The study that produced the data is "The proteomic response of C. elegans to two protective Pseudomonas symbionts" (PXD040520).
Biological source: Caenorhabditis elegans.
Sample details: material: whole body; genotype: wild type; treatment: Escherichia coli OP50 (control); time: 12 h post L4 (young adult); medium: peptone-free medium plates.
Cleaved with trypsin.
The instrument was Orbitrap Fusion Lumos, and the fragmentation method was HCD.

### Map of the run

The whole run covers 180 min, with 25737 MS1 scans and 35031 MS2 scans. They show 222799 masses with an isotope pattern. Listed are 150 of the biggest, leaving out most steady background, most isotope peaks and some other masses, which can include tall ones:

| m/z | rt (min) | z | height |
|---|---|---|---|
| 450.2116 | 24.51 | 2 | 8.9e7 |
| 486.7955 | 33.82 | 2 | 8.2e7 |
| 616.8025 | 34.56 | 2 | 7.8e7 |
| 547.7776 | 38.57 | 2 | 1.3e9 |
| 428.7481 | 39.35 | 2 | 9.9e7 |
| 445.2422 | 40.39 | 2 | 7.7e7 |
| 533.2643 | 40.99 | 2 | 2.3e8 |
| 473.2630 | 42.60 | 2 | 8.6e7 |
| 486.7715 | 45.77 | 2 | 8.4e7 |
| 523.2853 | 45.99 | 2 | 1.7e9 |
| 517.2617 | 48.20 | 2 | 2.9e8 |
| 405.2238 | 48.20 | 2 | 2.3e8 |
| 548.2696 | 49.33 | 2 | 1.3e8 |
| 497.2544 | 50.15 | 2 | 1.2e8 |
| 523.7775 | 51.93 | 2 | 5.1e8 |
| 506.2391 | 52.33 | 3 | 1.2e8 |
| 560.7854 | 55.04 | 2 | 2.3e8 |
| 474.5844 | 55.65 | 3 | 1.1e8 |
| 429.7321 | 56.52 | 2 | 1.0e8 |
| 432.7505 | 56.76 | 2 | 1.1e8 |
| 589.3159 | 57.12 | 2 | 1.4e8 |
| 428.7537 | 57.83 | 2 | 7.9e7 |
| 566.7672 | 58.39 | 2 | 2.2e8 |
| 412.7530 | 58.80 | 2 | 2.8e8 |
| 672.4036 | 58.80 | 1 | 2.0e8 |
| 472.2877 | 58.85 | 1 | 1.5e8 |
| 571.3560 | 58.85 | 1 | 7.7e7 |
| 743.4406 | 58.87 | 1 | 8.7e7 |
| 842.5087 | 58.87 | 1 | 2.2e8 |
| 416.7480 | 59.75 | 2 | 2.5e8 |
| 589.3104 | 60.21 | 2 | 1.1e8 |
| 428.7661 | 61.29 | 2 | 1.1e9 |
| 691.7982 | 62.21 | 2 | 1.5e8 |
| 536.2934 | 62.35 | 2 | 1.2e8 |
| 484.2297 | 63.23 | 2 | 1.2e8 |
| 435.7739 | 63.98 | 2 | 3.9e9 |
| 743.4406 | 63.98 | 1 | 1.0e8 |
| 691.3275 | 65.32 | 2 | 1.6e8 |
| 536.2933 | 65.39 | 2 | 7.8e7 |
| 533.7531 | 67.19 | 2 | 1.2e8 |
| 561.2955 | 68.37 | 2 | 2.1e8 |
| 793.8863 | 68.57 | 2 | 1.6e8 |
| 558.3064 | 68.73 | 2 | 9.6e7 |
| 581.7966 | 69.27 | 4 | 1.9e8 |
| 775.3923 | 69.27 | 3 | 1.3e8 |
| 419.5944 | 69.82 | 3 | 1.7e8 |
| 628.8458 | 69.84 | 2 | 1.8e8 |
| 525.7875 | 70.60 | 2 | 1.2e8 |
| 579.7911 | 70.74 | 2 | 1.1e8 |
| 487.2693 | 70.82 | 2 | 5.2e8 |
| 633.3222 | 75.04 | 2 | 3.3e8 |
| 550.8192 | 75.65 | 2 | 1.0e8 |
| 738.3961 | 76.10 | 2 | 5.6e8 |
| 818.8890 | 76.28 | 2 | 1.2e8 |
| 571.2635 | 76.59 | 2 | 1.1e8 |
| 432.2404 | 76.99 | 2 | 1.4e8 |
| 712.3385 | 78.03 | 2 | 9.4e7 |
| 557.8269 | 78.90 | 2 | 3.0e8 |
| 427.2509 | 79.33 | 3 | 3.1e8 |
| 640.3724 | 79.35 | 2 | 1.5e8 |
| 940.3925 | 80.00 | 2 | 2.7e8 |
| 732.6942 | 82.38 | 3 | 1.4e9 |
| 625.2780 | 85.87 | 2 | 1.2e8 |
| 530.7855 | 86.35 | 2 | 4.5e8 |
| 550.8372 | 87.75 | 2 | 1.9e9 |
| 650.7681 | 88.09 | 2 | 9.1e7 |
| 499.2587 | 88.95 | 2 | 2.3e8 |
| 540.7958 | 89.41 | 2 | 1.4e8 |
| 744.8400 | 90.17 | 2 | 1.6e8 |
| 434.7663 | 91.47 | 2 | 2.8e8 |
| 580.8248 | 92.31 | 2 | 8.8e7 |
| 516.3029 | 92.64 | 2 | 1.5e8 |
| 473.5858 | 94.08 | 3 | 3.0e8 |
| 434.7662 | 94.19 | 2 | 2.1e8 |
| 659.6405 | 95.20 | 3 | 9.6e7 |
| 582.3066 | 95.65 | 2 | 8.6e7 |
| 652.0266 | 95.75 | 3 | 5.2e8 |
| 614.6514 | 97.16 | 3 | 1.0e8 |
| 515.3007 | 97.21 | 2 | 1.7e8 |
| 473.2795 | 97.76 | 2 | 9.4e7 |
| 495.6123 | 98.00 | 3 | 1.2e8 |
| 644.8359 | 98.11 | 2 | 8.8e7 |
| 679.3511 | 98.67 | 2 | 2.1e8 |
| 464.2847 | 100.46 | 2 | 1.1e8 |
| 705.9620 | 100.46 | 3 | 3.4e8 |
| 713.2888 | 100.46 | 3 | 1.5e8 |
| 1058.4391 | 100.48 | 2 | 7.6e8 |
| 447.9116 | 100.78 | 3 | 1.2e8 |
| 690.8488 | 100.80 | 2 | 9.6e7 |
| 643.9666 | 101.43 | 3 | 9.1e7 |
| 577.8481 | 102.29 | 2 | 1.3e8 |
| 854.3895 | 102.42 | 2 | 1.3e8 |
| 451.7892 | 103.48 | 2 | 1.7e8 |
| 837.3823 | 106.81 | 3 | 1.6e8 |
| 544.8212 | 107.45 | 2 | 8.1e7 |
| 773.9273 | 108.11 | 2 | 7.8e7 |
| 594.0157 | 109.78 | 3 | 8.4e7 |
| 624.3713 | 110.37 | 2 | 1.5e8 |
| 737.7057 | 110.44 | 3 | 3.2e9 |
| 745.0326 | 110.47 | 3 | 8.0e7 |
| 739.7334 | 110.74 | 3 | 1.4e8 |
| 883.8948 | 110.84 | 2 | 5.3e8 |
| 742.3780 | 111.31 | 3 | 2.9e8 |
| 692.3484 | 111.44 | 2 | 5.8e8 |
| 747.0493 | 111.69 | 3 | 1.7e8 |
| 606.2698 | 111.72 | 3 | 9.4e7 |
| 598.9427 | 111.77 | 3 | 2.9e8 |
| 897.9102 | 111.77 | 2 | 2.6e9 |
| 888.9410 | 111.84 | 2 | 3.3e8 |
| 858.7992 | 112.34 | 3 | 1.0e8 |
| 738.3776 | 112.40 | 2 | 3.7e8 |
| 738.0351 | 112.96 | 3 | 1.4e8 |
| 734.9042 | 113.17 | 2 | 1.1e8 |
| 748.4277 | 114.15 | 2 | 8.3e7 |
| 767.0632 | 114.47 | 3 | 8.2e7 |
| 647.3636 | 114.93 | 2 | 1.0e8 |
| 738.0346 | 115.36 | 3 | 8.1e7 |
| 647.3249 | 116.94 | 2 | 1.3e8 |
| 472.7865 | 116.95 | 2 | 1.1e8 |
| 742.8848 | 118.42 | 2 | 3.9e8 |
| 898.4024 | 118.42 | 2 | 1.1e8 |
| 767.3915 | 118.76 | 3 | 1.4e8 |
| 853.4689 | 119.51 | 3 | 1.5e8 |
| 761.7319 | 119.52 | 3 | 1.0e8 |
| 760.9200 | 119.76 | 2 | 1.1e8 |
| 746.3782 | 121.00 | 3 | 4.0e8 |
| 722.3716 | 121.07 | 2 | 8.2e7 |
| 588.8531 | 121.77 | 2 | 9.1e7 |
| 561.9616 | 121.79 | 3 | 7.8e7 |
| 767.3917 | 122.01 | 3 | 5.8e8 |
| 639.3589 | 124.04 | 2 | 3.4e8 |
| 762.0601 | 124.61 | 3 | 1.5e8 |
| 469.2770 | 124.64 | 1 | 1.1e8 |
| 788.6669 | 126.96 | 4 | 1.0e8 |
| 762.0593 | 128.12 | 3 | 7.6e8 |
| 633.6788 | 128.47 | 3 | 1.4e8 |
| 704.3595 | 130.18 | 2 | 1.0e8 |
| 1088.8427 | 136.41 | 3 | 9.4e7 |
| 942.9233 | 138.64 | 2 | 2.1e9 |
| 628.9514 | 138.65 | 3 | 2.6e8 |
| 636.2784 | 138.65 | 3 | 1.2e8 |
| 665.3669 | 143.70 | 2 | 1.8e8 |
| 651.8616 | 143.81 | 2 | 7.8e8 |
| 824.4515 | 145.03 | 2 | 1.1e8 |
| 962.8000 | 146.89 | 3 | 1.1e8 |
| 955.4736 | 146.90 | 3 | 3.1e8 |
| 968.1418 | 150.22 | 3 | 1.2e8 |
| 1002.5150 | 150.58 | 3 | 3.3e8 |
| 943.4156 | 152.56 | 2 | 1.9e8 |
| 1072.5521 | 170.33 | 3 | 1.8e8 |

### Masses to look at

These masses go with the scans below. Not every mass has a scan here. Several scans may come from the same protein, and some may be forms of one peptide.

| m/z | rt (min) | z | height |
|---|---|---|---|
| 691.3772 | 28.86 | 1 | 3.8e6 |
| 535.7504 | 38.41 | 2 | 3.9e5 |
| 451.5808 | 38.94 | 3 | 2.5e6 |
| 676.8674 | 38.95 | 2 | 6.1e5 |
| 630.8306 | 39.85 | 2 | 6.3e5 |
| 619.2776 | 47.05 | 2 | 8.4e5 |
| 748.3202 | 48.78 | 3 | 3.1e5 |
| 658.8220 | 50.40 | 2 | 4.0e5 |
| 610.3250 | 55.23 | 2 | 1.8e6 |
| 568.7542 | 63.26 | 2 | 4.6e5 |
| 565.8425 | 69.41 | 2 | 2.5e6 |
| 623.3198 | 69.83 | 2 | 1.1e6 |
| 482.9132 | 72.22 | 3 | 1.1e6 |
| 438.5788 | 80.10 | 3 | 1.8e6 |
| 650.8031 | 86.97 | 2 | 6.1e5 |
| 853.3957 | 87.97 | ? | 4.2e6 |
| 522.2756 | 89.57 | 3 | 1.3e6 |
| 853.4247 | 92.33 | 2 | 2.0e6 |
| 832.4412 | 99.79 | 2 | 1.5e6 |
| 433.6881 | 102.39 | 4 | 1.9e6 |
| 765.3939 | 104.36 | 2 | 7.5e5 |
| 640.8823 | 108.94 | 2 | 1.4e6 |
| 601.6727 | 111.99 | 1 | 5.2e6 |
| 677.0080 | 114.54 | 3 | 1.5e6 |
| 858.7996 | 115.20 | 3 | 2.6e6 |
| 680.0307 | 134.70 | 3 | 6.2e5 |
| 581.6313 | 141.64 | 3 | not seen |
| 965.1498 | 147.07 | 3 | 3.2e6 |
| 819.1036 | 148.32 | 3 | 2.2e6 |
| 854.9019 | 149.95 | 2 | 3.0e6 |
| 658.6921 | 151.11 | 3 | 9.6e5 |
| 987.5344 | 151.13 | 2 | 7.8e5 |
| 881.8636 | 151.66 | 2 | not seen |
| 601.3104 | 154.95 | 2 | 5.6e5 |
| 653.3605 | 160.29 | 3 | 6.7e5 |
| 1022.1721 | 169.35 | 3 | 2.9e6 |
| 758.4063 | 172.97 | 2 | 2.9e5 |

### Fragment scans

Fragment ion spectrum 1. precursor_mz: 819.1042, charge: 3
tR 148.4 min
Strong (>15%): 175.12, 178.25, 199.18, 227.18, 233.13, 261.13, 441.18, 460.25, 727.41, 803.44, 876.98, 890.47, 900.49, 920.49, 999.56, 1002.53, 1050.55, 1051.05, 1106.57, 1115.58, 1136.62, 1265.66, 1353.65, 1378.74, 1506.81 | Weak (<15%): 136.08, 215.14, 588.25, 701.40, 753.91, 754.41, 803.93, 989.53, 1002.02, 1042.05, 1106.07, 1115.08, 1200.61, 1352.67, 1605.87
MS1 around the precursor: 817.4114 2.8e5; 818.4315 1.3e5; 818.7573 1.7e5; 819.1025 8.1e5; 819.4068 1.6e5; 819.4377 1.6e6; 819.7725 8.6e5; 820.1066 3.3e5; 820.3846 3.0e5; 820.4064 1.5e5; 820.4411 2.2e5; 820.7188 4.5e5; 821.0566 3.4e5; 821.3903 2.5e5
Matches:
* IIEPYSFVQIEHVAQQIGIDR, 99%
Source protein: Probable 26S proteasome regulatory subunit rpn-6.1 (rpn-6.1, Q20938)
Marked peaks: y1 = 175.12; y4 = 460.25; y6 = 701.40; y8 = 900.49; y9 = 999.56; y10 = 1136.62; y11 = 1265.66; y12 = 1378.74; y13 = 1506.81; y13^2+ = 753.91; y14 = 1605.87; y14^2+ = 803.44; y15^2+ = 876.98; y16^2+ = 920.49; y17^2+ = 1002.02; y18^2+ = 1050.55; y19^2+ = 1115.08; b2 = 227.18; y19-H2O^2+ = 1106.07; b17-H2O^2+ = 989.53; a2 = 199.18; PY-CO internal = 233.13; PY internal = 261.13; imm(Y) = 136.08; y13^2+ isotope = 754.41; y18^2+ isotope = 1051.05; y19-H2O^2+ isotope = 1106.57; y19^2+ isotope = 1115.58

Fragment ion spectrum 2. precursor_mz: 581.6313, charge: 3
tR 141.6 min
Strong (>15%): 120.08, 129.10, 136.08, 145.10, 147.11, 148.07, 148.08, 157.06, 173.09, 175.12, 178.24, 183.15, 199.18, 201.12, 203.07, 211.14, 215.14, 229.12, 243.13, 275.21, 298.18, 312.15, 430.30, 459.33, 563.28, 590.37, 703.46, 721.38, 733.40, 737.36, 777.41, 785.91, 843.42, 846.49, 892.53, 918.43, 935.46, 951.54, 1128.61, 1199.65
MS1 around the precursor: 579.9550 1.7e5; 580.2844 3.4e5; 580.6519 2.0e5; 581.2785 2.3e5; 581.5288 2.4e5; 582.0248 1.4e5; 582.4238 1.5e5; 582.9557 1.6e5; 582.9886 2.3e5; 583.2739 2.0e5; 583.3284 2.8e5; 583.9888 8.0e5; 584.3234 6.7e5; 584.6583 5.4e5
Matches: unknown

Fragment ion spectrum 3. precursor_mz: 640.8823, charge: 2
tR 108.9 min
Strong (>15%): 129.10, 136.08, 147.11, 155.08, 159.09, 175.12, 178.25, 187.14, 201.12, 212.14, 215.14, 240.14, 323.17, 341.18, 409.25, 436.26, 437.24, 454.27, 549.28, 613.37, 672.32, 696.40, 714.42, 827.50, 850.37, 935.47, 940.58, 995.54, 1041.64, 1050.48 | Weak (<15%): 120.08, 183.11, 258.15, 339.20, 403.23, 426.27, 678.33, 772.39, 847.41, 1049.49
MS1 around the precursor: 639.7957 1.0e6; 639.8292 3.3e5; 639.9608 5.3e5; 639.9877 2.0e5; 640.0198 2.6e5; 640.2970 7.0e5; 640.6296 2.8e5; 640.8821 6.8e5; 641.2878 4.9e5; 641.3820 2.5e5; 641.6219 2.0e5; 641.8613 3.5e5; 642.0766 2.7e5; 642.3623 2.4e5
Matches:
* [Delta:H(2)C(2)]-VNTLITPLQQK, 85%
* something else, 15%
Source protein: Large ribosomal subunit protein uL23A (rpl-23A.1, P48162) (or a close relative)
Marked peaks: y1 = 147.11; y3 = 403.23; y5 = 613.37; y6 = 714.42; y7 = 827.50; y8 = 940.58; y9 = 1041.64; b2 = 240.14; b3 = 341.18; b4 = 454.27; y1-H2O = 129.10; y2-NH3 = 258.15; y6-H2O = 696.40; b3-H2O = 323.17; b4-H2O = 436.26; b4-NH3 = 437.24; a2 = 212.14; a4 = 426.27; TL-CO internal = 187.14; TL internal = 215.14; PLQ internal = 339.20

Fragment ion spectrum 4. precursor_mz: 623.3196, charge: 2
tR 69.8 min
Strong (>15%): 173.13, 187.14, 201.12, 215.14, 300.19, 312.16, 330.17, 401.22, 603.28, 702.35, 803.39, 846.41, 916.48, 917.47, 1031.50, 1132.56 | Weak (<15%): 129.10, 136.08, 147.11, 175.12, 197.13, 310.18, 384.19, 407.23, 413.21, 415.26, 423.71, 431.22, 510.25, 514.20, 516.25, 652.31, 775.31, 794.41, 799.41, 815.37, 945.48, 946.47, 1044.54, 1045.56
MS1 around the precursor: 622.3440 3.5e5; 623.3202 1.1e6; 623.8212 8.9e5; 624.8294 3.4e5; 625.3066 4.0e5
Matches:
* LTDITVSDPER, 99%
Source protein: U6 snRNA-associated Sm-like protein LSm2 (gut-2, P92022)
Marked peaks: y1 = 175.12; y3 = 401.22; y5 = 603.28; y6 = 702.35; y7 = 803.39; y8 = 916.48; y9 = 1031.50; y9^2+ = 516.25; y10 = 1132.56; b2 = 215.14; b3 = 330.17; y3-NH3 = 384.19; b2-H2O = 197.13; b3-H2O = 312.16; a2 = 187.14; TV-CO internal = 173.13; TV internal = 201.12; TDIT internal = 431.22

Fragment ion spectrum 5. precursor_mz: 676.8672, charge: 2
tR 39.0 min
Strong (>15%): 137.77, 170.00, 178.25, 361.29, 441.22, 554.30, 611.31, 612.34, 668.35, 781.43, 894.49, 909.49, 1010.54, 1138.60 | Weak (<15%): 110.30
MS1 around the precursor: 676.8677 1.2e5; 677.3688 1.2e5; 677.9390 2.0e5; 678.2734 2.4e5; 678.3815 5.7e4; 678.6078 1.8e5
Matches:
* LTQTQLQVHER, 99%
Source protein: Eukaryotic translation initiation factor 3 subunit F (eif-3.F, Q18967)
Marked peaks: y3 = 441.22; y5 = 668.35; y6 = 781.43; y7 = 909.49; y8 = 1010.54; y9 = 1138.60; y10-H2O^2+ = 611.31; b5-H2O = 554.30

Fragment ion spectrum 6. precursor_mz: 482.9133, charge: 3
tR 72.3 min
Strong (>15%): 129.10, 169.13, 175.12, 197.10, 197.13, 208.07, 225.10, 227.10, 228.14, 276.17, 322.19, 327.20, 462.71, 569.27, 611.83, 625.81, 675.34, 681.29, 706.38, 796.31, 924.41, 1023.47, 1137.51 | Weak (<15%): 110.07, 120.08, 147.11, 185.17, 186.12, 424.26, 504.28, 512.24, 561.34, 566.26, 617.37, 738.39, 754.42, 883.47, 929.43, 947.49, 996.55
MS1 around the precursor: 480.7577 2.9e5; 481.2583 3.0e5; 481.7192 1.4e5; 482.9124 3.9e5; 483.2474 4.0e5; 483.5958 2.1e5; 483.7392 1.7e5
Matches:
* PVINVKDDEDFR, 99%
Source protein: Thioredoxin-like protein (txl-1, G5EES9)
Marked peaks: y1 = 175.12; y2 = 322.19; y4 = 566.26; y5 = 681.29; y6 = 796.31; y7 = 924.41; y7^2+ = 462.71; y8 = 1023.47; y8^2+ = 512.24; y9 = 1137.51; y9^2+ = 569.27; y10^2+ = 625.81; y11^2+ = 675.34; b2 = 197.13; b4 = 424.26; a2 = 169.13; IN internal = 228.14; VIN internal = 327.20; imm(F) = 120.08

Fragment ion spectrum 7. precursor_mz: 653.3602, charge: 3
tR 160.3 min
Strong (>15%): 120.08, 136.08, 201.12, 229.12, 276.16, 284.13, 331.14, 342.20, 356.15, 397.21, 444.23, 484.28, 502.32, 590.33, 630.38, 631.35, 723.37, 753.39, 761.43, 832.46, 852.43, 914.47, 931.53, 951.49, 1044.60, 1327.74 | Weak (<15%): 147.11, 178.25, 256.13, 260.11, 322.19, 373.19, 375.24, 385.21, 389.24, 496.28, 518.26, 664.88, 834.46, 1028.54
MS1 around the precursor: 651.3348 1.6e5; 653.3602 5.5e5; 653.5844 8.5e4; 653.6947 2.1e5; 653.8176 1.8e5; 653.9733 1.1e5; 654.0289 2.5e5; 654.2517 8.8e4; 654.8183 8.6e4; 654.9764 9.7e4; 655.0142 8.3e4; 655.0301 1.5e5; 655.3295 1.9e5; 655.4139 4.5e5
Matches:
* VELAAFPGELVAMQLIEK, 99%
Source protein: Eukaryotic translation initiation factor 3 subunit F (eif-3.F, Q18967)
Marked peaks: y1 = 147.11; y2 = 276.16; y3 = 389.24; y4 = 502.32; y5 = 630.38; y6 = 761.43; y7 = 832.46; y8 = 931.53; y12 = 1327.74; b2 = 229.12; b3 = 342.20; b5 = 484.28; b6 = 631.35; b9 = 914.47; a2 = 201.12; MQ internal = 260.11; PGE internal = 284.13; AMQ internal = 331.14; MQL internal = 373.19; ELAA internal = 385.21; PGEL internal = 397.21; AMQL internal = 444.23; imm(F) = 120.08

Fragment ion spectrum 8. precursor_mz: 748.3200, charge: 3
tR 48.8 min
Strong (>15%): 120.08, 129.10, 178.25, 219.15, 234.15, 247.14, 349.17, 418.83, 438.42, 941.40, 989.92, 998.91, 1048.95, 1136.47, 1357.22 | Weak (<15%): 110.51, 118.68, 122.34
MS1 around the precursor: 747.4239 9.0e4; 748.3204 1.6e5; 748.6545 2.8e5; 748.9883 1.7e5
Matches:
* FVDNEGETSKDAEVEDEDSK, 90%
Source protein: Nuclear migration protein nudC (nud-1, G5EE74)
Marked peaks: y2 = 234.15; y3 = 349.17; y10 = 1136.47; y17^2+ = 941.40; y18^2+ = 998.91; b2 = 247.14; y1-H2O = 129.10; y18-H2O^2+ = 989.92; a2 = 219.15; imm(F) = 120.08

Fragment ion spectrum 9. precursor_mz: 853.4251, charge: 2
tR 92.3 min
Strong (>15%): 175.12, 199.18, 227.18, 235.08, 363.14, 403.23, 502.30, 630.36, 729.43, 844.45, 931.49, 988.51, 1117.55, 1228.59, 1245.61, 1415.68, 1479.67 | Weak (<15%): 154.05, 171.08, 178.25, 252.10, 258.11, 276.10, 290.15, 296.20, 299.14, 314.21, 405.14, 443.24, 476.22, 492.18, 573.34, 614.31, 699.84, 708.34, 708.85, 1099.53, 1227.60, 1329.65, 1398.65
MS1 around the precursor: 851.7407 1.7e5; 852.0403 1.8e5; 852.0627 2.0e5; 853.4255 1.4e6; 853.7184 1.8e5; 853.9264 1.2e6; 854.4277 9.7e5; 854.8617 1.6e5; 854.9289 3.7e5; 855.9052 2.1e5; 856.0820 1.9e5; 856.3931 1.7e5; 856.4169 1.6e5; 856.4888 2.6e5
Matches:
* IISM[Oxidation]QEGSDVGAVLDR, 99%
Source protein: arginine kinase (CELE_W10C8.5, O45011)
Marked peaks: y1 = 175.12; y2 = 290.15; y3 = 403.23; y4 = 502.30; y5 = 573.34; y6 = 630.36; y7 = 729.43; y8 = 844.45; y9 = 931.49; y10 = 988.51; y11 = 1117.55; y12 = 1245.61; y14 = 1479.67; b2 = 227.18; b3 = 314.21; y11-H2O = 1099.53; y12-H2O = 1227.60; y12-NH3 = 1228.59; y12-H2O^2+ = 614.31; y14-CH4SO = 1415.68; b3-H2O = 296.20; b4-H2O = 443.24; a2 = 199.18; SM[Oxidation] internal = 235.08; QE internal = 258.11; M[Oxidation]Q internal = 276.10; SM[Oxidation]Q internal = 363.14; M[Oxidation]QE internal = 405.14; SM[Oxidation]QE internal = 492.18

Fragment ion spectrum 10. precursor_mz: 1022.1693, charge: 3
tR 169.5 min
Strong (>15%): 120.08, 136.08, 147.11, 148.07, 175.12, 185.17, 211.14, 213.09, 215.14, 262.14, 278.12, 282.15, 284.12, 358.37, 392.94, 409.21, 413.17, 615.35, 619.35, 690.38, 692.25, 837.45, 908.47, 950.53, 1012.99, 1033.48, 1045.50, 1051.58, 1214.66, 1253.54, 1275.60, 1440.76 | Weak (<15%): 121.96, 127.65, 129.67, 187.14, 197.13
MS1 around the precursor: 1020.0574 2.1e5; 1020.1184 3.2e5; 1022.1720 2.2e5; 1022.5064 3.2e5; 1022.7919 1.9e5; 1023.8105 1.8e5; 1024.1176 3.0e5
Matches:
* SGVYNLDAGVGVYAPDAEAYTLFAPLFDK at M+1, 85%
* something else, 15%
Source protein: arginine kinase (CELE_W10C8.5, O45011)
Marked peaks: y1 = 147.11; y2 = 262.14; y3 = 409.21; y5 = 619.35; y6 = 690.38; y7 = 837.45; y8 = 950.53; y9 = 1051.58; y10 = 1214.66; b11 = 1033.48; TL-CO internal = 187.14; TL-H2O internal = 197.13; PL internal = 211.14; PD internal = 213.09; TL internal = 215.14; YN internal = 278.12; APD internal = 284.12; PDAE internal = 413.17; imm(F) = 120.08; imm(Y) = 136.08

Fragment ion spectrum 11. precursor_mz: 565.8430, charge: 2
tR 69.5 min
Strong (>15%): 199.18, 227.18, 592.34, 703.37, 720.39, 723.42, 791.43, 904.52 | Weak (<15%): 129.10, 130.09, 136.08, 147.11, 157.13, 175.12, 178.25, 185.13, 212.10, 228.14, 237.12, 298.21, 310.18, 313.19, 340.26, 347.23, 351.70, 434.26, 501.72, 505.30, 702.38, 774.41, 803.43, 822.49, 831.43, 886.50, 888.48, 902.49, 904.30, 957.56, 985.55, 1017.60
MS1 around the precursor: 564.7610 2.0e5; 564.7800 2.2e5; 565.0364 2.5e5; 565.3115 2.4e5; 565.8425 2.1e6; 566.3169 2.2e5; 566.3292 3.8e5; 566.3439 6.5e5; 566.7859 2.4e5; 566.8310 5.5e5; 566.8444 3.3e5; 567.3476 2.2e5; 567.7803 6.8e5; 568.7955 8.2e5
Matches:
* LLLAQSASTVK, 99%
Source protein: Succinate-semialdehyde dehydrogenase, mitochondrial (alh-7, O02266)
Marked peaks: y1 = 147.11; y3 = 347.23; y4 = 434.26; y5 = 505.30; y6 = 592.34; y7 = 720.39; y8 = 791.43; y9 = 904.52; y10 = 1017.60; b2 = 227.18; b3 = 340.26; y1-H2O = 129.10; y1-NH3 = 130.09; y7-H2O = 702.38; y7-NH3 = 703.37; y7-H2O^2+ = 351.70; y8-NH3 = 774.41; y9-H2O = 886.50; a2 = 199.18; LA-CO internal = 157.13; LA internal = 185.13; LLA internal = 298.21; LAQ internal = 313.19

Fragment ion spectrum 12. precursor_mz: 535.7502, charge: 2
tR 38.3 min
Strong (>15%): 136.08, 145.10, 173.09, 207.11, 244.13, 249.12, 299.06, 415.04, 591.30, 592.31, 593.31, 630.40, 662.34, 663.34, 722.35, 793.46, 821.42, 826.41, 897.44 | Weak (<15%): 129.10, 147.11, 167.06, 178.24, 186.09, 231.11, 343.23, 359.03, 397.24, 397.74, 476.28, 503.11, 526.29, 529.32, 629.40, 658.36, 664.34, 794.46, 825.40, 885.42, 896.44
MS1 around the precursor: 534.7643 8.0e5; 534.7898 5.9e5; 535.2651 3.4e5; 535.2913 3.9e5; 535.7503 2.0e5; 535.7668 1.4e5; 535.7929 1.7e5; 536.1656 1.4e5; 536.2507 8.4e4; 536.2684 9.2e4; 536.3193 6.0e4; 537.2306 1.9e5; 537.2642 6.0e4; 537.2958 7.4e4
Matches:
* ANYEAM[Oxidation]SIR, 90%
Source protein: Intermediate filament protein ifc-1 (ifc-1, O45168)
Marked peaks: y5 = 593.31; y6 = 722.35; y7 = 885.42; b2 = 186.09; y6-CH4SO = 658.36; y7-CH4SO = 821.42; imm(Y) = 136.08

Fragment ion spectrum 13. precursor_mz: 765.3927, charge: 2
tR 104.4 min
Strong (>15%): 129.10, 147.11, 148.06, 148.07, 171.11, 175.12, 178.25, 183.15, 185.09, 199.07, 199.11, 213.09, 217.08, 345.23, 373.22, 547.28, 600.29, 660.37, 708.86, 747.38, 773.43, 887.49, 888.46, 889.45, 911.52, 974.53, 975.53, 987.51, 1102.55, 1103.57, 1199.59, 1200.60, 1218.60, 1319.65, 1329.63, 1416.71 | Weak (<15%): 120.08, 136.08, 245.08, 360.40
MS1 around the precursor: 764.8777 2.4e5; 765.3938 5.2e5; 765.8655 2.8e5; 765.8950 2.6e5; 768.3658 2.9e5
Matches:
* LPTDESNIISDGIR, 99%
Source protein: VWFA domain-containing protein (vwa-8, Q19346)
Marked peaks: y1 = 175.12; y3 = 345.23; y5 = 547.28; y6 = 660.37; y8 = 887.49; y9 = 974.53; y10 = 1103.57; y11 = 1218.60; y12 = 1319.65; y13 = 1416.71; y13^2+ = 708.86; y11-H2O = 1200.60; a2 = 183.15; GI internal = 171.11; TD-H2O internal = 199.07; PT internal = 199.11; TD internal = 217.08; DE internal = 245.08

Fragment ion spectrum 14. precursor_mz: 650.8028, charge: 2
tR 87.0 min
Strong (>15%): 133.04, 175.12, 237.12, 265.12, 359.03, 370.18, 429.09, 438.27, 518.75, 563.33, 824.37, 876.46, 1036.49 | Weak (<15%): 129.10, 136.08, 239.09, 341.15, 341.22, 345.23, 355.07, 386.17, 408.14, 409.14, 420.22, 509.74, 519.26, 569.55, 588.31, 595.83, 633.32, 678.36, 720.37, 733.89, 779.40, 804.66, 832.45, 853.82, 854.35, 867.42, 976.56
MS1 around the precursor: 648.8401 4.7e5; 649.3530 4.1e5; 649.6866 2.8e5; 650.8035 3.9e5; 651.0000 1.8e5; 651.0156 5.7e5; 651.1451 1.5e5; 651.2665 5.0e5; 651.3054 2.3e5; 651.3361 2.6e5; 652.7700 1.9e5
Matches:
* TYC[Carbamidomethyl]PTDFAAVR, 99%
Source protein: N-acetyltransferase domain-containing protein (anat-1, G5EDH7)
Marked peaks: y1 = 175.12; y3 = 345.23; y5 = 563.33; y6 = 678.36; y7 = 779.40; y8 = 876.46; y9 = 1036.49; y9^2+ = 518.75; b2 = 265.12; y9-H2O^2+ = 509.74; a2 = 237.12; imm(C(cam)) = 133.04; imm(Y) = 136.08

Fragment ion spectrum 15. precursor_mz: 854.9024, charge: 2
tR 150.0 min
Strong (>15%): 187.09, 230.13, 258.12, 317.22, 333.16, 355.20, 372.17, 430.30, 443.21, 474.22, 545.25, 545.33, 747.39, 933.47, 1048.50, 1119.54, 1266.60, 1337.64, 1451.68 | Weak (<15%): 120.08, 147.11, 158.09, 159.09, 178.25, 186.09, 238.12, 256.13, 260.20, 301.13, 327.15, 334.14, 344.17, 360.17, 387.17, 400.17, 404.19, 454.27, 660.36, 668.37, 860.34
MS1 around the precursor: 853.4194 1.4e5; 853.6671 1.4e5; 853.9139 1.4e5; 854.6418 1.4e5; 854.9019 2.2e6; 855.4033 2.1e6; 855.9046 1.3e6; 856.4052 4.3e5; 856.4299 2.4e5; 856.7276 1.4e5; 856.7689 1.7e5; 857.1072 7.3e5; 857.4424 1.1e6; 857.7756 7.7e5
Matches:
* AWNAFADWSDDLGIK, 99%
Source protein: Thioredoxin-related transmembrane protein 1 (dpy-11, G5EC91)
Marked peaks: y1 = 147.11; y2 = 260.20; y3 = 317.22; y4 = 430.30; y5 = 545.33; y6 = 660.36; y7 = 747.39; y8 = 933.47; y9 = 1048.50; y10 = 1119.54; y11 = 1266.60; y12 = 1337.64; y13 = 1451.68; b2 = 258.12; b3 = 372.17; b4 = 443.21; a2 = 230.13; a3 = 344.17; NA-CO internal = 158.09; NA internal = 186.09; WN internal = 301.13; NAF internal = 333.16; FAD internal = 334.14; NAFA internal = 404.19; imm(F) = 120.08; imm(W) = 159.09

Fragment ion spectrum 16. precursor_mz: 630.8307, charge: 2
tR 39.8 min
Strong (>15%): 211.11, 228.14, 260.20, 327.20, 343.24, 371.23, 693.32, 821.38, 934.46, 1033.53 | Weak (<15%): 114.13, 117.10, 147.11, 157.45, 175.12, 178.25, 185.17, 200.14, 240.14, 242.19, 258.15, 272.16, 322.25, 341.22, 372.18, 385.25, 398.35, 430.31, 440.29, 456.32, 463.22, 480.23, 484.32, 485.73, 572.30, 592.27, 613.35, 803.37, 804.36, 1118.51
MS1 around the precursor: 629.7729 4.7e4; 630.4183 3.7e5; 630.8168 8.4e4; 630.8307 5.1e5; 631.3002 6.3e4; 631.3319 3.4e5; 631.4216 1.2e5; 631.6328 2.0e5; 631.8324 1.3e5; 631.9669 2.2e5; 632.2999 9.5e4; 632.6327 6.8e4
Matches:
* VQVIQTENSSR, 99%
Source protein: Intermediate filament protein ifc-1 (ifc-1, O45168)
Marked peaks: y1 = 175.12; y4 = 463.22; y5 = 592.27; y6 = 693.32; y7 = 821.38; y8 = 934.46; y9 = 1033.53; b2 = 228.14; b3 = 327.20; b4 = 440.29; y7-H2O = 803.37; y7-NH3 = 804.36; y10-H2O^2+ = 572.30; b2-NH3 = 211.11; a2 = 200.14; QVI internal = 341.22

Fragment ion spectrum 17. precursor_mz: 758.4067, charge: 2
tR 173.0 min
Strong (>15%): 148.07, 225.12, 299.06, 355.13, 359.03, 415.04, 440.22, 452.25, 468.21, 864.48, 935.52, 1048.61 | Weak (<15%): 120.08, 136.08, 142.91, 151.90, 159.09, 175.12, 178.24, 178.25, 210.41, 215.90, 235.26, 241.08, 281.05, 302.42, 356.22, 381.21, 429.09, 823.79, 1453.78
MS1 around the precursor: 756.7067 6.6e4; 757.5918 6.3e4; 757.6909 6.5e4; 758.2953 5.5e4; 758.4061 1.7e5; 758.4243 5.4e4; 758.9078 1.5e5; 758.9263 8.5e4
Matches:
* [Gln->pyro-Glu]-QENLIADLALAFSK, 99%
Source protein: VWFA domain-containing protein (vwa-8, Q19346)
Marked peaks: y3 = 381.21; y4 = 452.25; y8 = 864.48; y9 = 935.52; y10 = 1048.61; b2 = 241.08; b3 = 355.13; b4 = 468.21; a4 = 440.22; imm(F) = 120.08

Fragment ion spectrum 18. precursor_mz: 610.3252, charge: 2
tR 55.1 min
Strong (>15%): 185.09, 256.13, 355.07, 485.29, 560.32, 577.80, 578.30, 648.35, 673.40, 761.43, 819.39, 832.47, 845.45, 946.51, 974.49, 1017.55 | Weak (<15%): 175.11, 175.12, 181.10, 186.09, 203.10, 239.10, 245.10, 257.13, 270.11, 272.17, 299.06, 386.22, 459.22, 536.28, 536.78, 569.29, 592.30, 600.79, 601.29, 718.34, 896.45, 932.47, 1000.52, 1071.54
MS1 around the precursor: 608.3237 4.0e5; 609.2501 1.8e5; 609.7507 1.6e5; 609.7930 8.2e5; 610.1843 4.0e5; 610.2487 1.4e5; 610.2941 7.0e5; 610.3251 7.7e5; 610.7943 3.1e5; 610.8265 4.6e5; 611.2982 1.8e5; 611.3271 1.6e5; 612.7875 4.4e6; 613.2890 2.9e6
Matches:
* TTANAIYVNPR, 99%
Source protein: Probable 26S proteasome regulatory subunit rpn-6.1 (rpn-6.1, Q20938)
Marked peaks: y1 = 175.12; y2 = 272.17; y3 = 386.22; y4 = 485.29; y5 = 648.35; y6 = 761.43; y7 = 832.47; y8 = 946.51; y9 = 1017.55; b2 = 203.10; b5 = 459.22; y9-NH3 = 1000.52; b2-H2O = 185.09; b3-H2O = 256.13; b7-NH3 = 718.34; a2 = 175.11; AN internal = 186.09; ANA internal = 257.13
Probable co-eluting peptide: M[Oxidation]PEGDLGNTIR/2 at m/z 609.79, with b2 = 245.10; y5 = 560.32; y6 = 673.40; y8 = 845.45; y9 = 974.49; y10 = 1071.54

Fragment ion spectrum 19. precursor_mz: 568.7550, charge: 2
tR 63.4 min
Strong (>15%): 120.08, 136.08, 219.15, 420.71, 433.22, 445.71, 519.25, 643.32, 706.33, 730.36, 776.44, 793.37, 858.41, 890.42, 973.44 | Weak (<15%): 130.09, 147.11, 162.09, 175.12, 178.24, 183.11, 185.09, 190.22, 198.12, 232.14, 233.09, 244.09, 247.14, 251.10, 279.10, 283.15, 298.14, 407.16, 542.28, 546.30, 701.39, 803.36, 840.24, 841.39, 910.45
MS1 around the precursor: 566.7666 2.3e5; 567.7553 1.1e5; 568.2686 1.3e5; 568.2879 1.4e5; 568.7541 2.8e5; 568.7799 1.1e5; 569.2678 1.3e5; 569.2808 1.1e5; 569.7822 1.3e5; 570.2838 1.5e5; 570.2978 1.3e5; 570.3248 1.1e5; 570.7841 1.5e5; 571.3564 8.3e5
Matches:
* YDQSTFYGR, 99%
Source protein: Sidoreflexin (sfxn-2, Q09972)
Marked peaks: y1 = 175.12; y2 = 232.14; y4 = 542.28; y5 = 643.32; y6 = 730.36; y7 = 858.41; y8 = 973.44; b2 = 279.10; b3 = 407.16; y7-NH3 = 841.39; y7-H2O^2+ = 420.71; a2 = 251.10; imm(F) = 120.08; imm(Y) = 136.08

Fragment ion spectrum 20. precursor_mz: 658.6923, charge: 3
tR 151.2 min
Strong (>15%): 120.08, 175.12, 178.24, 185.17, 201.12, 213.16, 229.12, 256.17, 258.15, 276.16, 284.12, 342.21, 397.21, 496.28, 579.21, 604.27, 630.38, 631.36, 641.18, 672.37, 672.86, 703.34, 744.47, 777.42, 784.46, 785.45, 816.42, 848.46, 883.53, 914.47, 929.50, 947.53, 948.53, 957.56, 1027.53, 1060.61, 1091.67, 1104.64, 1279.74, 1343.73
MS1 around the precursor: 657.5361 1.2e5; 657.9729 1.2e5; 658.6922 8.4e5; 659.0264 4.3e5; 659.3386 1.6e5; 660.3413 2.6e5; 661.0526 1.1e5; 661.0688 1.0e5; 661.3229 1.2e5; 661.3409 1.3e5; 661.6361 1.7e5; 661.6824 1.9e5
Compared with scan 7, the neutral mass is about 16.00 Da heavier. Recurring here: scan 7's b2, b3, b9, y2 and y5. Moved by the same mass: that scan's y6 to 777.42, y7 to 848.46, y8 to 947.53, y12 to 1343.73.
Matches:
* VELAAFPGELVAM[Oxidation]QLIEK, 99%
Source protein: Eukaryotic translation initiation factor 3 subunit F (eif-3.F, Q18967)
Marked peaks: y2 = 276.16; y5 = 630.38; y6 = 777.42; y7 = 848.46; y8 = 947.53; y9 = 1060.61; y12 = 1343.73; y12^2+ = 672.37; b2 = 229.12; b3 = 342.21; b9 = 914.47; y2-H2O = 258.15; y7-CH4SO = 784.46; y8-CH4SO = 883.53; a2 = 201.12; LV-CO internal = 185.17; LV internal = 213.16; LAA internal = 256.17; PGE internal = 284.12; PGEL internal = 397.21; PGELV internal = 496.28; imm(F) = 120.08; y8 isotope = 948.53

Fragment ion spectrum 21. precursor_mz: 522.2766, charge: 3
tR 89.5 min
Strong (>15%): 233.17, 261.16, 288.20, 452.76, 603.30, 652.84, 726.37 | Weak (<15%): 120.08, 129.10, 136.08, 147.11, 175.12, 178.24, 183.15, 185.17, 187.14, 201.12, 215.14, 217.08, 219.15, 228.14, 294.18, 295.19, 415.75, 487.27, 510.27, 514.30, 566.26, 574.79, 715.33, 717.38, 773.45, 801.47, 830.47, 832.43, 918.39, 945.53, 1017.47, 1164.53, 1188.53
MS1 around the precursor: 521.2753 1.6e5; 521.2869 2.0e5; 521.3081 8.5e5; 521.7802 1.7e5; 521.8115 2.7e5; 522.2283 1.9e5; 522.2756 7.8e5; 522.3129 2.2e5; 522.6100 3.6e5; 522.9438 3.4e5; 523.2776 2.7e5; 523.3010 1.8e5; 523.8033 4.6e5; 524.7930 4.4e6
Matches:
* IFVGEDAYRPEIR, 99%
Source protein: PH domain-containing protein (CELE_F42C5.9, Q20329)
Marked peaks: y1 = 175.12; y2 = 288.20; y4 = 514.30; y7^2+ = 452.76; y8^2+ = 510.27; y10^2+ = 603.30; y11^2+ = 652.84; y12^2+ = 726.37; b2 = 261.16; b10^2+ = 574.79; a2 = 233.17; imm(F) = 120.08; imm(Y) = 136.08

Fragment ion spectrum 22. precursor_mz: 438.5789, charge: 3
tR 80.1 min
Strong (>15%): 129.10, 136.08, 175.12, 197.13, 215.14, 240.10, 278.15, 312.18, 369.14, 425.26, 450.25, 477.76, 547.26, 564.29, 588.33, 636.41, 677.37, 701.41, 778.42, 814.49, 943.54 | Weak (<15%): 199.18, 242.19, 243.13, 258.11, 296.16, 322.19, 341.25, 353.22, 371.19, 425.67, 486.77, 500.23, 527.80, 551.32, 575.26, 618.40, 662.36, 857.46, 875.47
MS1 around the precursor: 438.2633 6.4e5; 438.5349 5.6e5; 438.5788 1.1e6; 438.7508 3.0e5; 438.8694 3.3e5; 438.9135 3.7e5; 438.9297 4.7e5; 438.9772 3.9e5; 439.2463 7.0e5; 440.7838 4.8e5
Matches:
* IEQELIYIHR, 99%
Source protein: Intermediate filament protein ifc-1 (ifc-1, O45168)
Marked peaks: y1 = 175.12; y2 = 312.18; y3 = 425.26; y4 = 588.33; y5 = 701.41; y6 = 814.49; y7 = 943.54; b2 = 243.13; b3 = 371.19; b4 = 500.23; a2 = 215.14; EQ-H2O internal = 240.10; EQ internal = 258.11; imm(Y) = 136.08

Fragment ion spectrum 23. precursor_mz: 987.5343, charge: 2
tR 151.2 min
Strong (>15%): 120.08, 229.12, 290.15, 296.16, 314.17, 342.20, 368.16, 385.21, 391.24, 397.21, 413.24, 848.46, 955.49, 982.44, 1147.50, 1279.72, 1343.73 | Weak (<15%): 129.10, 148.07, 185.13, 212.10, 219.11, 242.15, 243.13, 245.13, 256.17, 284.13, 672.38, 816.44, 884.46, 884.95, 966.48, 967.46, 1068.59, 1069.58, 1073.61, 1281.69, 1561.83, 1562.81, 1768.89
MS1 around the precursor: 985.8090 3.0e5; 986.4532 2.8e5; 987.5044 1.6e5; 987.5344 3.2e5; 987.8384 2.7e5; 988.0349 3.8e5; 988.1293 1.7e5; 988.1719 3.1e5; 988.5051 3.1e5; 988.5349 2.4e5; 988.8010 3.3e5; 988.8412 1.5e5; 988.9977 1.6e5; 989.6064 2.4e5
The same neutral mass as scan 20, in a different charge state and at about the same time. Shared peaks include scan 20's b2, b3, y7, y12 and y12^2+.
Matches:
* VELAAFPGELVAM[Oxidation]QLIEK, 90%
Source protein: Eukaryotic translation initiation factor 3 subunit F (eif-3.F, Q18967)
Marked peaks: y7 = 848.46; y12 = 1343.73; y12^2+ = 672.38; y14 = 1561.83; b2 = 229.12; b3 = 342.20; b4 = 413.24; y1-H2O = 129.10; LAA internal = 256.17; PGE internal = 284.13; AAF internal = 290.15; ELA-H2O internal = 296.16; ELA internal = 314.17; ELAA internal = 385.21; PGEL internal = 397.21; imm(F) = 120.08

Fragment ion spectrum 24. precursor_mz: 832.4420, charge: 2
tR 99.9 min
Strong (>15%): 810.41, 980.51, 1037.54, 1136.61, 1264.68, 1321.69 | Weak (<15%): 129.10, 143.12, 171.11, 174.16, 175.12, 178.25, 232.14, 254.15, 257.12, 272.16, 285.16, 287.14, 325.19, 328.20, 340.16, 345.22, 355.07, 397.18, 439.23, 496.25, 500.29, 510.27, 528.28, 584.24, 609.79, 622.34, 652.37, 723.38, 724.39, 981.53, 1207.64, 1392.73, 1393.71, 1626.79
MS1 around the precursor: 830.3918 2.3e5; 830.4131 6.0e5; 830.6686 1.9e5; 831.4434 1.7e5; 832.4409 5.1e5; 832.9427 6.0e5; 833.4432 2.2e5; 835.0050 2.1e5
Matches:
* GITAGGAVGGISTGGYIGR, 99%
Source protein: Intermediate filament protein ifc-1 (ifc-1, O45168)
Marked peaks: y1 = 175.12; y2 = 232.14; y3 = 345.22; y6 = 622.34; y7 = 723.38; y8 = 810.41; y10 = 980.51; y11 = 1037.54; y12 = 1136.61; y13 = 1207.64; y14 = 1264.68; y15 = 1321.69; y16 = 1392.73; b2 = 171.11; b3 = 272.16; b7 = 528.28; y3-NH3 = 328.20; b3-H2O = 254.15; b4-H2O = 325.19; b6-H2O = 439.23; b7-H2O = 510.27; a2 = 143.12; a7 = 500.29; AGGA internal = 257.12; GGAV internal = 285.16; TAGG internal = 287.14

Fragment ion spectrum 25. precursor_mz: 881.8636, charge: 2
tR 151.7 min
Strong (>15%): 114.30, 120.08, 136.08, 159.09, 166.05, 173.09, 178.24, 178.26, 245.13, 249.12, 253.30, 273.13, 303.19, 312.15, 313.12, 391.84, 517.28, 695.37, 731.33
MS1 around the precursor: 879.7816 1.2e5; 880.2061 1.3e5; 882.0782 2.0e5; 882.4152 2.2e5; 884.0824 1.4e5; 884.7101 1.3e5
Matches:
* TAFNC[Carbamidomethyl]LNEWADQFM[Oxidation], 60%
* something else, 40%
Source protein: Barrier-to-autointegration factor 1 (baf-1, Q03565), if the peptide is right
Marked peaks: y1 = 166.05; y2 = 313.12; b2 = 173.09; y2-CH4SO = 249.12; imm(F) = 120.08; imm(W) = 159.09

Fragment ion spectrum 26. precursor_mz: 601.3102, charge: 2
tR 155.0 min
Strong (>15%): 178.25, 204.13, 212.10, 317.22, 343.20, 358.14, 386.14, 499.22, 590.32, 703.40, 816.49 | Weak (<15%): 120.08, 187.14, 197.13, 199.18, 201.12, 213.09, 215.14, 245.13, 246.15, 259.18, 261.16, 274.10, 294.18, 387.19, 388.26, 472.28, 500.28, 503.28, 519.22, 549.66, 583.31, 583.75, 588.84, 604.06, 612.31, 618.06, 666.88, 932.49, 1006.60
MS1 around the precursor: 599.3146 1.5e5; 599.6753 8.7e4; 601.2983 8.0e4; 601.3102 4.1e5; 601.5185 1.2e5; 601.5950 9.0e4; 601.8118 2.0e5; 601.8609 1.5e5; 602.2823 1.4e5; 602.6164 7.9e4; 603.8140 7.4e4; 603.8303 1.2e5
Matches:
* C[Pyro-carbamidomethyl]ELLLSDALGK, 70%
* something else, 30%
Source protein: Succinate-semialdehyde dehydrogenase, mitochondrial (alh-7, O02266), if the peptide is right
Marked peaks: y2 = 204.13; y3 = 317.22; y4 = 388.26; y5 = 503.28; y6 = 590.32; y7 = 703.40; y8 = 816.49; b3 = 386.14; b4 = 499.22; b5 = 612.31; y7-H2O^2+ = 343.20; a3 = 358.14; LS internal = 201.12; SDA internal = 274.10; LSDA internal = 387.19

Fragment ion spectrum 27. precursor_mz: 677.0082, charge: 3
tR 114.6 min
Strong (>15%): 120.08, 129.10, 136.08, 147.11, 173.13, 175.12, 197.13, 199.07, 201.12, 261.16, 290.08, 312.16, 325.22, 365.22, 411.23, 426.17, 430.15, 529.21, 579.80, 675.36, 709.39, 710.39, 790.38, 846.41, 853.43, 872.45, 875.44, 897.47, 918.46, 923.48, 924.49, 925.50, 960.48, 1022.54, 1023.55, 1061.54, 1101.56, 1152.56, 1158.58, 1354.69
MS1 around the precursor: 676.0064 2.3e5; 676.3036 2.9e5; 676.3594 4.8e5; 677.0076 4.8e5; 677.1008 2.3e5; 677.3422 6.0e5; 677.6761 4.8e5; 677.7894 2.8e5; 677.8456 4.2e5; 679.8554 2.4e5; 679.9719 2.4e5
Matches:
* EC[Carbamidomethyl]TGVKPVPTGIDFYFAK, 90%
Source protein: 60S ribosomal export protein NMD3 (CELE_T25G3.3, Q22792)
Marked peaks: y1 = 147.11; y3 = 365.22; y5 = 675.36; y6 = 790.38; y8 = 960.48; y9 = 1061.54; y10 = 1158.58; y10^2+ = 579.80; b2 = 290.08; b13 = 1354.69; y1-H2O = 129.10; y2-NH3 = 201.12; b4-H2O = 430.15; b5-H2O = 529.21; b8-H2O = 853.43; PV internal = 197.13; VKP internal = 325.22; DFY internal = 426.17; imm(F) = 120.08; imm(Y) = 136.08

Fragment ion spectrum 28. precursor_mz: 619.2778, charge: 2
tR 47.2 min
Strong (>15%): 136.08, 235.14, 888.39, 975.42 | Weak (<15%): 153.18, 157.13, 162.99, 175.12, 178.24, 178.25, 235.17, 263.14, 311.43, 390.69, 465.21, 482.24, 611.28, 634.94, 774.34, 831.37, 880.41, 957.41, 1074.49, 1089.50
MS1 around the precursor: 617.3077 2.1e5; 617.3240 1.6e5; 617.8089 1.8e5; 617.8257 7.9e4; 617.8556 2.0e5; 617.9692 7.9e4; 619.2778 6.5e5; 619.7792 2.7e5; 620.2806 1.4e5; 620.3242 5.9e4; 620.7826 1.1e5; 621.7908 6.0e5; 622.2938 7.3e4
Matches:
* YVSGGYESGYR, 99%
Source protein: Gelsolin-like protein 1 (gsnl-1, Q21253)
Marked peaks: y1 = 175.12; y4 = 482.24; y5 = 611.28; y6 = 774.34; y7 = 831.37; y8 = 888.39; y9 = 975.42; y10 = 1074.49; b2 = 263.14; y4-NH3 = 465.21; y9-H2O = 957.41; a2 = 235.14; imm(Y) = 136.08

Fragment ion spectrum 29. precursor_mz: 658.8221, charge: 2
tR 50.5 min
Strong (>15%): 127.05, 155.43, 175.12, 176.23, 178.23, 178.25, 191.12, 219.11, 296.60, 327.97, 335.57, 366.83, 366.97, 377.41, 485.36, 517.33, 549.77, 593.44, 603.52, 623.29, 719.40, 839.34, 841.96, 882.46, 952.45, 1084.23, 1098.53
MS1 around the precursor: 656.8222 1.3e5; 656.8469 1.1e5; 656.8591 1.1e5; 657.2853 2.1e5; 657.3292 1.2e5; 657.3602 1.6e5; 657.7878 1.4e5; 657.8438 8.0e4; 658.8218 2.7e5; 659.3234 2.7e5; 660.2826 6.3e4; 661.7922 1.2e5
Matches:
* AFSEYSDKELK, 99%
Source protein: arginine kinase (CELE_W10C8.5, O45011)
Marked peaks: y4 = 517.33; y6 = 719.40; y7 = 882.46; y9 = 1098.53; y9^2+ = 549.77; y10^2+ = 623.29; b2 = 219.11; a2 = 191.12

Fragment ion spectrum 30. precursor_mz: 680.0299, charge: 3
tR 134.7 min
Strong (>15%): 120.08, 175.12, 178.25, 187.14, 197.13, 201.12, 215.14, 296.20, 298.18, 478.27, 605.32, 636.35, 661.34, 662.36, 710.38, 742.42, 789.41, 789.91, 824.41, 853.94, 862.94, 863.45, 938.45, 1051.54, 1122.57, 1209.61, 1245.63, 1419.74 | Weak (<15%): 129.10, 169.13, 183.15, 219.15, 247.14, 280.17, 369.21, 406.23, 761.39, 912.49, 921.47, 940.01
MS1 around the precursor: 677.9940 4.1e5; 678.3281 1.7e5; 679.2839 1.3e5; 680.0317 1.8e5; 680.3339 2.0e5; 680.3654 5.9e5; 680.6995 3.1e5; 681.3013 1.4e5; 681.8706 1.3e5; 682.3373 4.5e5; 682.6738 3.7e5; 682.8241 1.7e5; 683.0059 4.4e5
Matches:
* LTVFGTPLSALNMNEFKR, 99%
Source protein: Thioredoxin-like protein (txl-1, G5EES9)
Marked peaks: y1 = 175.12; y6 = 824.41; y7 = 938.45; y8 = 1051.54; y9 = 1122.57; y10 = 1209.61; y12 = 1419.74; y12^2+ = 710.38; y14^2+ = 789.41; y15^2+ = 862.94; b2 = 215.14; y15-H2O^2+ = 853.94; b2-H2O = 197.13; b3-H2O = 296.20; a2 = 187.14; TV internal = 201.12; VF-CO internal = 219.15; VF internal = 247.14; PLS internal = 298.18; GTPL internal = 369.21; imm(F) = 120.08; y14^2+ isotope = 789.91

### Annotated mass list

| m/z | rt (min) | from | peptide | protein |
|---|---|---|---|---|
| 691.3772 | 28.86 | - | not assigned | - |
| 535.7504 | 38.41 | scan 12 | ANYEAM[Oxidation]SIR | ifc-1 |
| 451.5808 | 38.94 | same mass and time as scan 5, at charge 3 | LTQTQLQVHER | eif-3.F |
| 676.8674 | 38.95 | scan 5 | LTQTQLQVHER | eif-3.F |
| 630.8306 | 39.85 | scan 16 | VQVIQTENSSR | ifc-1 |
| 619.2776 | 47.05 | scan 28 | YVSGGYESGYR | gsnl-1 |
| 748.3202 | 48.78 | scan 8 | FVDNEGETSKDAEVEDEDSK | nud-1 |
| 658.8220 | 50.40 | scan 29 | AFSEYSDKELK | arginine kinase (O45011) |
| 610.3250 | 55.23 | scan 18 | TTANAIYVNPR | rpn-6.1 |
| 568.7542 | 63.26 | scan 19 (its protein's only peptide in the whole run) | YDQSTFYGR | sfxn-2 (rests on one peptide) |
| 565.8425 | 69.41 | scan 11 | LLLAQSASTVK | alh-7 |
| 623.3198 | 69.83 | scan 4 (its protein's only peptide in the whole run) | LTDITVSDPER | gut-2 (rests on one peptide) |
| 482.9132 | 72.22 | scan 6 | PVINVKDDEDFR | txl-1 |
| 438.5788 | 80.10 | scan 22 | IEQELIYIHR | ifc-1 |
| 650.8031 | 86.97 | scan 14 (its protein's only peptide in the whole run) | TYC[Carbamidomethyl]PTDFAAVR | anat-1 (rests on one peptide) |
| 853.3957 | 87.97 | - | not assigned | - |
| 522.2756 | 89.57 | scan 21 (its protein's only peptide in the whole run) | IFVGEDAYRPEIR | PH domain-containing protein (Q20329) (rests on one peptide) |
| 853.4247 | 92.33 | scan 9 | IISM[Oxidation]QEGSDVGAVLDR | arginine kinase (O45011) |
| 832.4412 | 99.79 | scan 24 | GITAGGAVGGISTGGYIGR | ifc-1 |
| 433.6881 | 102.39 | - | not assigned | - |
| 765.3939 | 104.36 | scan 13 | LPTDESNIISDGIR | vwa-8 |
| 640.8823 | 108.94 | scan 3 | [Delta:H(2)C(2)]-VNTLITPLQQK | rpl-23A.1 (or a close relative) |
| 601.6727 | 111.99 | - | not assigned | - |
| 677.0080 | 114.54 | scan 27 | EC[Carbamidomethyl]TGVKPVPTGIDFYFAK | 60S ribosomal export protein NMD3 (Q22792) |
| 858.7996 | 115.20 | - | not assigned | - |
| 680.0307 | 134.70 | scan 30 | LTVFGTPLSALNMNEFKR | txl-1 |
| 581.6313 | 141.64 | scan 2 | not assigned | - |
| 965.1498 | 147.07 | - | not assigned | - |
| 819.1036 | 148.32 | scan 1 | IIEPYSFVQIEHVAQQIGIDR | rpn-6.1 |
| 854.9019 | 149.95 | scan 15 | AWNAFADWSDDLGIK | dpy-11 |
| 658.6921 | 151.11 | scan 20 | VELAAFPGELVAM[Oxidation]QLIEK | eif-3.F |
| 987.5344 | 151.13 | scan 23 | VELAAFPGELVAM[Oxidation]QLIEK | eif-3.F |
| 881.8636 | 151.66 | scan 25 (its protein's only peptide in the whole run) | TAFNC[Carbamidomethyl]LNEWADQFM[Oxidation] (uncertain) | baf-1, if the peptide is right (rests on one peptide) |
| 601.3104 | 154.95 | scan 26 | C[Pyro-carbamidomethyl]ELLLSDALGK (uncertain) | alh-7, if the peptide is right |
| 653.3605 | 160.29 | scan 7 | VELAAFPGELVAMQLIEK | eif-3.F |
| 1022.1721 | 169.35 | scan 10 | SGVYNLDAGVGVYAPDAEAYTLFAPLFDK at M+1 | arginine kinase (O45011) |
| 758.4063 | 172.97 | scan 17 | [Gln->pyro-Glu]-QENLIADLALAFSK | vwa-8 |

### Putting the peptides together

- Scans 1 and 18: 2 peptides of Probable 26S proteasome regulatory subunit rpn-6.1 (rpn-6.1, Q20938). These scans cover residues 210-220 and 354-374 of its 438 residues.
- Scans 5, 7, 20 and 23: 2 peptides of Eukaryotic translation initiation factor 3 subunit F (eif-3.F, Q18967). These scans cover residues 172-189 and 280-290 of its 294 residues.
- Scans 6 and 30: 2 peptides of Thioredoxin-like protein (txl-1, G5EES9). These scans cover residues 2-13 and 257-274 of its 284 residues.
- Scans 9, 10 and 29: 3 peptides of arginine kinase (CELE_W10C8.5, O45011). These scans cover residues 97-125, 197-207 and 273-288 of its 399 residues.
- Scans 12, 16, 22 and 24: 4 peptides of Intermediate filament protein ifc-1 (ifc-1, O45168). These scans cover residues 205-225, 248-256 and 433-451 of its 500 residues.
- Scans 13 and 17: 2 peptides of VWFA domain-containing protein (vwa-8, Q19346). These scans cover residues 385-398 and 1052-1065 of its 1804 residues.